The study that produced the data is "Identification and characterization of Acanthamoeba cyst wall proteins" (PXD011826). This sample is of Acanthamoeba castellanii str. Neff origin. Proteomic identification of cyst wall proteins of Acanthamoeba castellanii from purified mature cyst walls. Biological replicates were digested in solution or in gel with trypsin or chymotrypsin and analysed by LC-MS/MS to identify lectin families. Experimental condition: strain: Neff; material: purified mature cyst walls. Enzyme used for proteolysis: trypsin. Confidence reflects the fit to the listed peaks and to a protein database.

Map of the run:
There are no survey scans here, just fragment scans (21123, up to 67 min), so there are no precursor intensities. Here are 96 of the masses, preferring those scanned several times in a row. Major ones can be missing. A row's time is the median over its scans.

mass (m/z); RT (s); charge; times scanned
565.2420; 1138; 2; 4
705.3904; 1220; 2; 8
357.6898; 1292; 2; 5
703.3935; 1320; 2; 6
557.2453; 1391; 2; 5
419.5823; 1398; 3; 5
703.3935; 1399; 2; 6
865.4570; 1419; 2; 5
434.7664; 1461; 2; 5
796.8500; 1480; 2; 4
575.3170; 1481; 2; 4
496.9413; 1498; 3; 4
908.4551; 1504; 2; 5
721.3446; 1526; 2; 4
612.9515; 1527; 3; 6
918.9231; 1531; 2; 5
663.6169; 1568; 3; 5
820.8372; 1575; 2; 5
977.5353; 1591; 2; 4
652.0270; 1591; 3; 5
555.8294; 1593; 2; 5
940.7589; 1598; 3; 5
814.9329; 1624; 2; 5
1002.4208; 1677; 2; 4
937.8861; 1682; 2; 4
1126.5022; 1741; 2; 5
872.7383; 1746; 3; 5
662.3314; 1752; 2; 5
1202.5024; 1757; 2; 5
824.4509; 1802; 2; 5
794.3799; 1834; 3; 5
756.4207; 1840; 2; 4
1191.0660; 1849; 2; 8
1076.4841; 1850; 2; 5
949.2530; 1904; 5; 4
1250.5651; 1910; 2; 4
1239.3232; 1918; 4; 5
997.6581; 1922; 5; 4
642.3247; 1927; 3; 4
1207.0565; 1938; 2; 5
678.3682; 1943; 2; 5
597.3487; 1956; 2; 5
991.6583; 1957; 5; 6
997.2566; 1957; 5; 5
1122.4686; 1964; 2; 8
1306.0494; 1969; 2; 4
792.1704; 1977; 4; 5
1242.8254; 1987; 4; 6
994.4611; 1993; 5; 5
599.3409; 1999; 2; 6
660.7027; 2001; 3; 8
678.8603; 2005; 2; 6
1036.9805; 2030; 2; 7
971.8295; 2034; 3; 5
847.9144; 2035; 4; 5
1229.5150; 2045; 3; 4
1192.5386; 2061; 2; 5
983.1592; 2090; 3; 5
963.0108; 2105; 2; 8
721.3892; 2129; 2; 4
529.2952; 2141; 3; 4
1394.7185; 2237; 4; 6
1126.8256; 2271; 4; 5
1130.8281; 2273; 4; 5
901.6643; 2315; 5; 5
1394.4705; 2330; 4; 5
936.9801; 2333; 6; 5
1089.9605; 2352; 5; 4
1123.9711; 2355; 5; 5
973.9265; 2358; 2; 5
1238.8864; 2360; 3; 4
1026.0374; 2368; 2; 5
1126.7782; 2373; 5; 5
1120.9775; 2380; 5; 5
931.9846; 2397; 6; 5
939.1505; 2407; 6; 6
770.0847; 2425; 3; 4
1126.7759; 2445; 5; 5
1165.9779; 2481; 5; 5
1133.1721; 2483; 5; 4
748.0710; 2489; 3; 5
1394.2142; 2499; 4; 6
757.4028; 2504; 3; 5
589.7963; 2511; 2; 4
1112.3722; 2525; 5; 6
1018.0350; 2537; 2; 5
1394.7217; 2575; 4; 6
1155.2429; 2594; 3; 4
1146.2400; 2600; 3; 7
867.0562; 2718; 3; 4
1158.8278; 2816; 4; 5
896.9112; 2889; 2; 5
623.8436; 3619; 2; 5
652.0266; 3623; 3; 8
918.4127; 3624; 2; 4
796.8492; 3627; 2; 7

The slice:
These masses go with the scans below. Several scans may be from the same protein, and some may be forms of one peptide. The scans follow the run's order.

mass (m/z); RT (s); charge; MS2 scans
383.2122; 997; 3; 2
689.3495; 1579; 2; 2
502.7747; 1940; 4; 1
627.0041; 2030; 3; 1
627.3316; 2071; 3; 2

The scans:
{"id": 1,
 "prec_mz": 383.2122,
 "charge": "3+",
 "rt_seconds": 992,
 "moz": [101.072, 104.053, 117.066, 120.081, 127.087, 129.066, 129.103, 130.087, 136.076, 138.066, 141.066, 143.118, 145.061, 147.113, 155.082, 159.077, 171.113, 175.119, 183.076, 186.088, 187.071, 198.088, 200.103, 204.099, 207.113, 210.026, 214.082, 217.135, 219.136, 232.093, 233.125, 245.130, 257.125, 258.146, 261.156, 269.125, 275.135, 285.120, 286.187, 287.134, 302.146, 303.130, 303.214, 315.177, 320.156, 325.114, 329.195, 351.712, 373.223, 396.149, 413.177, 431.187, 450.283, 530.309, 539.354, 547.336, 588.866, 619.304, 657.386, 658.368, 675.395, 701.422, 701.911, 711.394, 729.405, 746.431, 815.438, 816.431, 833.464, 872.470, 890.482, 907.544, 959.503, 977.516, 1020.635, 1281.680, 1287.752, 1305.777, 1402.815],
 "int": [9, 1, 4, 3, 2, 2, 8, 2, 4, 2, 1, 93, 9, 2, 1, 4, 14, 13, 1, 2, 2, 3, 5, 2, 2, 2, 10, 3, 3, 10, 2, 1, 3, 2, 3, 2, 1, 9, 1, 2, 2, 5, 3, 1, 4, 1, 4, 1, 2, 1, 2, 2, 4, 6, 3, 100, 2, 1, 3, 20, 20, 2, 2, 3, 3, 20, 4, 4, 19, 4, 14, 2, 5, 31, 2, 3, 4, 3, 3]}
Peak identities: 175.119 (y1+), 303.214 (y2+), 450.283 (y3+), 547.336 (y4+), 675.395 (y5+), 746.431 (y6+), 833.464 (y7+), 890.482 (y8+), 977.516 (y9+), 171.113 (b2+), 258.146 (b3+), 286.187 (y2-NH3+), 530.309 (y4-NH3+), 658.368 (y5-NH3+), 729.405 (y6-NH3+), 816.431 (y7-NH3+), 872.470 (y8-H2O+), 959.503 (y9-H2O+), 143.118 (a2+), 117.066 (internal SG-CO), 141.066 (internal SA-H2O), 145.061 (internal SG), 159.077 (internal SA), 200.103 (internal AQ), 214.082 (internal SGS-H2O), 217.135 (internal PF-CO), 232.093 (internal SGS), 245.130 (internal PF), 269.125 (internal SAQ-H2O), 287.134 (internal SAQ), 303.130 (internal SGSA), 373.223 (internal PFK), 101.072 (immonium Q), 120.081 (immonium F)
Call: GISGSAQPFKR [high, 99%]
From: Ribosomal protein S15, putative (ACA1_174430, L8HHU3)

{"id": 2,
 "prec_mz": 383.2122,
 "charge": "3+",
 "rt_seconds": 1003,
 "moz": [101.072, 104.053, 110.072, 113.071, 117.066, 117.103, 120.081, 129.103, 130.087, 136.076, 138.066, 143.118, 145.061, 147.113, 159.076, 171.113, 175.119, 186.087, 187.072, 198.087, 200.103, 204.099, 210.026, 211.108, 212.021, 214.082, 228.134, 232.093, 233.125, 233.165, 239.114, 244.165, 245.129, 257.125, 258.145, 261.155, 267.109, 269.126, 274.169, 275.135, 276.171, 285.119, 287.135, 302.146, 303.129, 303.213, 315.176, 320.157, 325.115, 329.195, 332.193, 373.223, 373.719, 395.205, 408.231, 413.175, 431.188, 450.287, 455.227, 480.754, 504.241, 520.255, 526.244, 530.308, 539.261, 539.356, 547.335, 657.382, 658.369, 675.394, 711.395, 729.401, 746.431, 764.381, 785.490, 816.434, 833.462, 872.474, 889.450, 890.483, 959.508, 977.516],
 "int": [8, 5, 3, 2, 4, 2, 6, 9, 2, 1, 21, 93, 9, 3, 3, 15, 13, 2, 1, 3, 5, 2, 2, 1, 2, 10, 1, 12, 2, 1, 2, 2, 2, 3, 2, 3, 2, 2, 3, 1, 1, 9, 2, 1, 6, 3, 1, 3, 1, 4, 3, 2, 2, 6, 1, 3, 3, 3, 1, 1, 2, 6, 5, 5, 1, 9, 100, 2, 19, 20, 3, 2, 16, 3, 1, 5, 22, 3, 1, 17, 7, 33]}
Same precursor as scan 1 and at about the same time. The peaks in common include scan 1's y2+, y3+, y4+, y5+, y6+, y7+, y8+ and y9+.
Peak identities: 175.119 (y1+), 303.213 (y2+), 450.287 (y3+), 547.335 (y4+), 274.169 (y4++), 675.394 (y5+), 746.431 (y6+), 373.719 (y6++), 833.462 (y7+), 890.483 (y8+), 977.516 (y9+), 171.113 (b2+), 258.145 (b3+), 530.308 (y4-NH3+), 658.369 (y5-NH3+), 729.401 (y6-NH3+), 816.434 (y7-NH3+), 408.231 (y7-H2O++), 872.474 (y8-H2O+), 959.508 (y9-H2O+), 455.227 (b6-H2O+), 143.118 (a2+), 117.066 (internal SG-CO), 145.061 (internal SG), 159.076 (internal SA), 200.103 (internal AQ), 214.082 (internal SGS-H2O), 232.093 (internal SGS), 245.129 (internal PF), 269.126 (internal SAQ-H2O), 276.171 (internal FK), 287.135 (internal SAQ), 303.129 (internal SGSA), 373.223 (internal PFK), 101.072 (immonium Q), 120.081 (immonium F)
Call: GISGSAQPFKR [high, 99%]
From: Ribosomal protein S15, putative (ACA1_174430, L8HHU3)
Probably co-isolated: HTGVMVGMGQK (3+, m/z 382.19): 147.113 (y1+), 239.114 (b2+), 332.193 (y3+), 395.205 (b4+), 520.255 (y5+), 526.244 (b5+)

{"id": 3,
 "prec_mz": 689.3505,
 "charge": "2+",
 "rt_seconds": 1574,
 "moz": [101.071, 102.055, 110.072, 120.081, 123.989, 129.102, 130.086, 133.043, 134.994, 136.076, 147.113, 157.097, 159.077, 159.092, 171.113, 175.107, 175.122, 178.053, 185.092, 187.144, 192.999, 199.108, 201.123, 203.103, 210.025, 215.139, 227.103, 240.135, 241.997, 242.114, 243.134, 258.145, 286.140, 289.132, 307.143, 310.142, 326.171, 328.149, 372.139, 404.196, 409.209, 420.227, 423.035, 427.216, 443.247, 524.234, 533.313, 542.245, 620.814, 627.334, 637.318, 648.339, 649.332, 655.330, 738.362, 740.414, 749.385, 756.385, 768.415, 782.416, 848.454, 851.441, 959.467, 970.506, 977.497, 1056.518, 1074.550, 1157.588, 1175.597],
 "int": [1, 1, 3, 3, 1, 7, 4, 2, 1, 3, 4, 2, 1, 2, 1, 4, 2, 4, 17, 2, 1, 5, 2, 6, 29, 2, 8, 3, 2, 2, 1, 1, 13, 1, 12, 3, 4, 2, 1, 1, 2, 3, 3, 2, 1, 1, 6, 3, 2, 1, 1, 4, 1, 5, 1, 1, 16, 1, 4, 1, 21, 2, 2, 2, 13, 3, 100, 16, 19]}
Peak identities: 147.113 (y1+), 307.143 (y2+), 420.227 (y3+), 533.313 (y4+), 648.339 (y5+), 749.385 (y6+), 848.454 (y7+), 977.497 (y8+), 1074.550 (y9+), 1175.597 (y10+), 203.103 (b2+), 129.102 (y1-H2O+), 130.086 (y1-NH3+), 289.132 (y2-H2O+), 1157.588 (y10-H2O+), 185.092 (b2-H2O+), 286.140 (b3-H2O+), 175.107 (a2+), 171.113 (internal TP-CO), 199.108 (internal TP), 201.123 (internal VT), 227.103 (internal PE), 310.142 (internal TPE-H2O), 326.171 (internal PEV), 328.149 (internal TPE), 427.216 (internal TPEV), 443.247 (internal TDLI), 542.245 (internal PEVTD), 655.330 (internal PEVTDL), 102.055 (immonium E), 133.043 (immonium C(cam))
Call: TTTPEVTDLIC[+57.0215]K [high, 99%]
From: Ribosomal protein S15, putative (ACA1_174430, L8HHU3)

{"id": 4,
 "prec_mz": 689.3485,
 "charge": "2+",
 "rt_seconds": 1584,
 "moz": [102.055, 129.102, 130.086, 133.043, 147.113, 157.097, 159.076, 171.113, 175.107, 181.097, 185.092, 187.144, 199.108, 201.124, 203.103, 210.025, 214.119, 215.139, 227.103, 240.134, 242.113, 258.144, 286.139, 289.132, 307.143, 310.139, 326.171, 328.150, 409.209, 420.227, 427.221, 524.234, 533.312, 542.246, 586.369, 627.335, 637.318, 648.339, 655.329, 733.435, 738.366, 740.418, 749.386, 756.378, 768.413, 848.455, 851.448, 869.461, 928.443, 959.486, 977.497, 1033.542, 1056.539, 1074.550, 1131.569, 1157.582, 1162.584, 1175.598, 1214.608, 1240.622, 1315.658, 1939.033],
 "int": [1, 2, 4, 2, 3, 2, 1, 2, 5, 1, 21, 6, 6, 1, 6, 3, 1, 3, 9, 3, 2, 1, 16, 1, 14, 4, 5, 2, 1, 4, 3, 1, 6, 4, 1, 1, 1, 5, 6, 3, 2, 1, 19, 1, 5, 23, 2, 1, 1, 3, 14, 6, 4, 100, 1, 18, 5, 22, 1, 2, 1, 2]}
Same precursor as scan 3 and at about the same time. The peaks in common include that scan's y3+, y4+, y5+, y6+, y7+, y8+, y9+ and y10+.
Peak identities: 147.113 (y1+), 307.143 (y2+), 420.227 (y3+), 533.312 (y4+), 648.339 (y5+), 749.386 (y6+), 848.455 (y7+), 977.497 (y8+), 1074.550 (y9+), 1175.598 (y10+), 203.103 (b2+), 129.102 (y1-H2O+), 130.086 (y1-NH3+), 289.132 (y2-H2O+), 959.486 (y8-H2O+), 1056.539 (y9-H2O+), 1157.582 (y10-H2O+), 185.092 (b2-H2O+), 286.139 (b3-H2O+), 175.107 (a2+), 171.113 (internal TP-CO), 181.097 (internal TP-H2O), 199.108 (internal TP), 201.124 (internal VT), 227.103 (internal PE), 310.139 (internal TPE-H2O), 326.171 (internal PEV), 328.150 (internal TPE), 427.221 (internal TPEV), 542.246 (internal PEVTD), 655.329 (internal PEVTDL), 102.055 (immonium E), 133.043 (immonium C(cam))
Call: TTTPEVTDLIC[+57.0215]K [high, 99%]
From: Ribosomal protein S15, putative (ACA1_174430, L8HHU3)

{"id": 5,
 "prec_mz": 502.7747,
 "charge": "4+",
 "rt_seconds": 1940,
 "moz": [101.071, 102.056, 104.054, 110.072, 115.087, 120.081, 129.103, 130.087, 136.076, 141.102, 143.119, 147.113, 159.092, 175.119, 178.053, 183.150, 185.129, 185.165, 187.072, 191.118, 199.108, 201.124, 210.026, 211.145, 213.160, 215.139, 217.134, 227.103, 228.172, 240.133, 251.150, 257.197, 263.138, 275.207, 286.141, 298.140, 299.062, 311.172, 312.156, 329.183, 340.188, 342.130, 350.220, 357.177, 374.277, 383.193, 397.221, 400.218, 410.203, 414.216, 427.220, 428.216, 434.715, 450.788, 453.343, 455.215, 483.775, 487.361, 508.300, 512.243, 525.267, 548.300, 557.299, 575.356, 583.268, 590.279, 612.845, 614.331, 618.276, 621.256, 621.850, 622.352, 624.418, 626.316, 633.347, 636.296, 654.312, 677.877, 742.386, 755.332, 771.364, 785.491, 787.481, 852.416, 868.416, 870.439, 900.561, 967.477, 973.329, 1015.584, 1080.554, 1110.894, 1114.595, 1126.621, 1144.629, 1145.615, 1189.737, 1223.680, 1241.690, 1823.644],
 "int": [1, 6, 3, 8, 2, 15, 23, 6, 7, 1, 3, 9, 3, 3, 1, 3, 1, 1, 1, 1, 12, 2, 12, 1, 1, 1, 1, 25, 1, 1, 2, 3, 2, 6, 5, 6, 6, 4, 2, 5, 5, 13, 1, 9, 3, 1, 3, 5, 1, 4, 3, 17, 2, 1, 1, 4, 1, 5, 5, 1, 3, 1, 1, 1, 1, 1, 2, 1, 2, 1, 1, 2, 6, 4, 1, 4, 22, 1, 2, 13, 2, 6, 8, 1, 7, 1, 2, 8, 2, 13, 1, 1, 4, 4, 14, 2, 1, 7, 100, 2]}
Peak identities: 147.113 (y1+), 275.207 (y2+), 374.277 (y3+), 487.361 (y4+), 624.418 (y5+), 787.481 (y6+), 900.561 (y7+), 450.788 (y7++), 1015.584 (y8+), 508.300 (y8++), 1144.629 (y9+), 1241.690 (y10+), 187.072 (b2+), 357.177 (b4+), 428.216 (b5+), 525.267 (b6+), 654.312 (b7+), 129.103 (y1-H2O+), 130.087 (y1-NH3+), 257.197 (y2-H2O+), 1126.621 (y9-H2O+), 1223.680 (y10-H2O+), 612.845 (y10-NH3++), 410.203 (b5-H2O+), 636.296 (b7-H2O+), 329.183 (a4+), 400.218 (a5+), 626.316 (a7+), 183.150 (internal LP-CO), 185.129 (internal LA), 185.165 (internal LV-CO), 199.108 (internal PE-CO), 211.145 (internal LP), 213.160 (internal LV), 227.103 (internal PE), 228.172 (internal VK), 251.150 (internal HL), 286.141 (internal N[+0.9840]GL), 298.140 (internal APE), 340.188 (internal PEL), 342.130 (internal PED), 350.220 (internal HLV), 414.216 (internal LYH), 455.215 (internal LPED), 618.276 (internal PEDLY), 755.332 (internal PEDLYH), 102.056 (immonium E), 110.072 (immonium H), 136.076 (immonium Y)
Call: AN[+0.9840]GLAPELPEDLYHLVKK [high, 98%]
From: Ribosomal protein S15, putative (ACA1_174430, L8HHU3)

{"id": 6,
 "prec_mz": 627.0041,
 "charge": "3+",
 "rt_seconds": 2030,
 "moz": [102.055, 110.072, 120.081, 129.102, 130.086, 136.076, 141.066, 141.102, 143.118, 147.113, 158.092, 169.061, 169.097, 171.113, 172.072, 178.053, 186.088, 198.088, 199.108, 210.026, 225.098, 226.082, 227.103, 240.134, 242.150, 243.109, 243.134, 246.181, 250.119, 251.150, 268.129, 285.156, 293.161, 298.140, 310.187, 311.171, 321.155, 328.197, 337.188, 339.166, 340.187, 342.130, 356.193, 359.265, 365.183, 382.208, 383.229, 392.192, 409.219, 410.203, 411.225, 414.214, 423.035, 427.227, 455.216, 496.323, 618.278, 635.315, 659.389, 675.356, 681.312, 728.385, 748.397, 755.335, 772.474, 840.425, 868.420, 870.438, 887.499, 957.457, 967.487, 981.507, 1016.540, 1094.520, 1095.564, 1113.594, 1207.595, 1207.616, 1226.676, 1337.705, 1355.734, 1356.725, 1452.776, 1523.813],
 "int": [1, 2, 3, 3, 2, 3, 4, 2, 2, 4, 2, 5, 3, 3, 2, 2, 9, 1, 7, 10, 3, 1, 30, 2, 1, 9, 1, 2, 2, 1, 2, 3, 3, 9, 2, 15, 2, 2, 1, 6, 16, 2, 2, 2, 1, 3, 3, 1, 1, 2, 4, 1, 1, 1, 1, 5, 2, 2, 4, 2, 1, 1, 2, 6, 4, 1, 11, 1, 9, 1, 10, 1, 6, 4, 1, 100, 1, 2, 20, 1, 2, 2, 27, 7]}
Peak identities: 147.113 (y1+), 246.181 (y2+), 359.265 (y3+), 496.323 (y4+), 659.389 (y5+), 772.474 (y6+), 887.499 (y7+), 1016.540 (y8+), 1113.594 (y9+), 1226.676 (y10+), 1355.734 (y11+), 1452.776 (y12+), 1523.813 (y13+), 186.088 (b2+), 243.109 (b3+), 356.193 (b4+), 427.227 (b5+), 129.102 (y1-H2O+), 130.086 (y1-NH3+), 1337.705 (y11-H2O+), 169.061 (b2-NH3+), 225.098 (b3-H2O+), 226.082 (b3-NH3+), 339.166 (b4-NH3+), 409.219 (b5-H2O+), 410.203 (b5-NH3+), 635.315 (b7-H2O+), 748.397 (b8-H2O+), 158.092 (a2+), 328.197 (a4+), 141.102 (internal AP-CO), 143.118 (internal GL-CO), 169.097 (internal AP), 171.113 (internal GL), 172.072 (internal NG), 199.108 (internal PE-CO), 227.103 (internal PE), 242.150 (internal GLA), 243.134 (internal EL), 251.150 (internal HL), 285.156 (internal NGL), 298.140 (internal APE), 340.187 (internal PEL), 342.130 (internal PED), 411.225 (internal LAPE), 414.214 (internal LYH), 455.216 (internal LPED), 618.278 (internal PEDLY), 681.312 (internal PELPED), 755.335 (internal PEDLYH), 102.055 (immonium E), 110.072 (immonium H), 136.076 (immonium Y)
Call: ANGLAPELPEDLYHLVK [high, 99%]
From: Ribosomal protein S15, putative (ACA1_174430, L8HHU3)

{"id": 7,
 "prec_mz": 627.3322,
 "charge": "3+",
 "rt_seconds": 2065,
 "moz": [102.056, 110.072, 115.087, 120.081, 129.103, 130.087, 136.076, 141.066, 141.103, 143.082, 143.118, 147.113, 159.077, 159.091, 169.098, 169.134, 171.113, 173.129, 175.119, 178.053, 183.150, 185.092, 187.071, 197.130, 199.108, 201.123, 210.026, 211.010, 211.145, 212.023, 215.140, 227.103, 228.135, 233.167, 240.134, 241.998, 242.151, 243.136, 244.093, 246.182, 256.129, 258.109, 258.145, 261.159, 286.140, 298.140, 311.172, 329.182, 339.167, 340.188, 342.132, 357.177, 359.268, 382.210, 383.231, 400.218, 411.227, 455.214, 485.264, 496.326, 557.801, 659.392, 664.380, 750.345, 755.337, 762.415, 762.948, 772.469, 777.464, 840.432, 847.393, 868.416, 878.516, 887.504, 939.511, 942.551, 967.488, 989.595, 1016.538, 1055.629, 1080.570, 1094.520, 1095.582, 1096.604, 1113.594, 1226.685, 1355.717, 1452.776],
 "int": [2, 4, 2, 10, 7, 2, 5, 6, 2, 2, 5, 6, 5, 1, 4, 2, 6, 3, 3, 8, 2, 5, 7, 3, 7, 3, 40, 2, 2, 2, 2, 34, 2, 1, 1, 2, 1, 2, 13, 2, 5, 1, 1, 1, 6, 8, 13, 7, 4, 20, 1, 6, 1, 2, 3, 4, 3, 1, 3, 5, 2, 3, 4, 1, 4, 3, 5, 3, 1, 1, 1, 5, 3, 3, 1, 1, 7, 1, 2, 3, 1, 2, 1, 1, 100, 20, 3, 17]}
Relative to scan 6, the neutral mass is about 0.98 Da heavier. Shared peaks include that scan's y5+, y6+, y7+, y8+, y9+, y10+, y11+ and y12+. Moved by the same mass: scan 6's b2+ to 187.071, b3+ to 244.093, b4+ to 357.177.
Peak identities: 147.113 (y1+), 246.182 (y2+), 359.268 (y3+), 496.326 (y4+), 659.392 (y5+), 772.469 (y6+), 887.504 (y7+), 1016.538 (y8+), 1113.594 (y9+), 1226.685 (y10+), 1355.717 (y11+), 1452.776 (y12+), 762.415 (y13++), 187.071 (b2+), 244.093 (b3+), 357.177 (b4+), 129.103 (y1-H2O+), 130.087 (y1-NH3+), 1095.582 (y9-H2O+), 339.167 (b4-H2O+), 159.077 (a2+), 329.182 (a4+), 141.103 (internal AP-CO), 143.118 (internal GL-CO), 169.098 (internal AP), 171.113 (internal GL), 183.150 (internal LP-CO), 199.108 (internal PE-CO), 211.145 (internal LP), 215.140 (internal EL-CO), 227.103 (internal PE), 242.151 (internal GLA), 243.136 (internal EL), 286.140 (internal N[+0.9840]GL), 298.140 (internal APE), 340.188 (internal PEL), 342.132 (internal PED), 411.227 (internal LAPE), 455.214 (internal LPED), 755.337 (internal PEDLYH), 102.056 (immonium E), 110.072 (immonium H), 136.076 (immonium Y)
Call: AN[+0.9840]GLAPELPEDLYHLVK [high, 98%]
From: Ribosomal protein S15, putative (ACA1_174430, L8HHU3)

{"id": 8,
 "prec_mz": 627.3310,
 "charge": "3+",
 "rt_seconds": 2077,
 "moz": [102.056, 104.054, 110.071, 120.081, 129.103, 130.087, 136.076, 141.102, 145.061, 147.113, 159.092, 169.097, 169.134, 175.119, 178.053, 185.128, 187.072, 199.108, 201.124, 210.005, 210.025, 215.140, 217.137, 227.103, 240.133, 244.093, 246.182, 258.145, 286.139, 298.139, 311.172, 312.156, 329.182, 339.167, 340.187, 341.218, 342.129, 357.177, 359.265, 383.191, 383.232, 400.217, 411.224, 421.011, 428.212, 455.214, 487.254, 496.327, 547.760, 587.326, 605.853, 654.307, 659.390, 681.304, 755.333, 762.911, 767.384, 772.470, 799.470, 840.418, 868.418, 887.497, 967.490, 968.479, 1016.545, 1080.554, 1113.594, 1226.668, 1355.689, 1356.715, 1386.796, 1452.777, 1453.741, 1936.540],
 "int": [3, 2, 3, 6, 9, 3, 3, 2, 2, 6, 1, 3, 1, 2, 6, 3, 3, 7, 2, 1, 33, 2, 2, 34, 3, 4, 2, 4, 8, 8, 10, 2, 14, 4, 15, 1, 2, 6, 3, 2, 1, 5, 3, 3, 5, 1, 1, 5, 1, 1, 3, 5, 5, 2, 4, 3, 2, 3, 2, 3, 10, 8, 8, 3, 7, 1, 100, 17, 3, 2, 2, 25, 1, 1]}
Same precursor as scan 7 and at about the same time. Recurring here: that scan's y4+, y5+, y6+, y7+, y8+, y9+, y10+ and y12+.
Peak identities: 147.113 (y1+), 246.182 (y2+), 359.265 (y3+), 496.327 (y4+), 659.390 (y5+), 772.470 (y6+), 887.497 (y7+), 1016.545 (y8+), 1113.594 (y9+), 1226.668 (y10+), 1452.777 (y12+), 187.072 (b2+), 244.093 (b3+), 357.177 (b4+), 428.212 (b5+), 654.307 (b7+), 767.384 (b8+), 129.103 (y1-H2O+), 130.087 (y1-NH3+), 339.167 (b4-H2O+), 329.182 (a4+), 400.217 (a5+), 141.102 (internal AP-CO), 169.097 (internal AP), 185.128 (internal LA), 199.108 (internal PE-CO), 227.103 (internal PE), 286.139 (internal N[+0.9840]GL), 298.139 (internal APE), 340.187 (internal PEL), 342.129 (internal PED), 411.224 (internal LAPE), 455.214 (internal LPED), 681.304 (internal PELPED), 755.333 (internal PEDLYH), 102.056 (immonium E), 110.071 (immonium H), 136.076 (immonium Y)
Call: AN[+0.9840]GLAPELPEDLYHLVK [high, 98%]
From: Ribosomal protein S15, putative (ACA1_174430, L8HHU3)

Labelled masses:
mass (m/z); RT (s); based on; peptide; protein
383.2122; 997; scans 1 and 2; GISGSAQPFKR; Ribosomal protein S15, putative (L8HHU3)
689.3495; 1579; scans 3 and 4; TTTPEVTDLIC[+57.0215]K; Ribosomal protein S15, putative (L8HHU3)
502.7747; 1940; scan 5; AN[+0.9840]GLAPELPEDLYHLVKK; Ribosomal protein S15, putative (L8HHU3)
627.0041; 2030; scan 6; ANGLAPELPEDLYHLVK; Ribosomal protein S15, putative (L8HHU3)
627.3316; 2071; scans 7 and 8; AN[+0.9840]GLAPELPEDLYHLVK; Ribosomal protein S15, putative (L8HHU3)

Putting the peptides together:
- Scans 1, 2, 3, 4, 5, 6, 7 and 8: 4 peptides of Ribosomal protein S15, putative (ACA1_174430, L8HHU3). These scans cover residues 10-20, 28-39 and 77-94 of its 151 residues.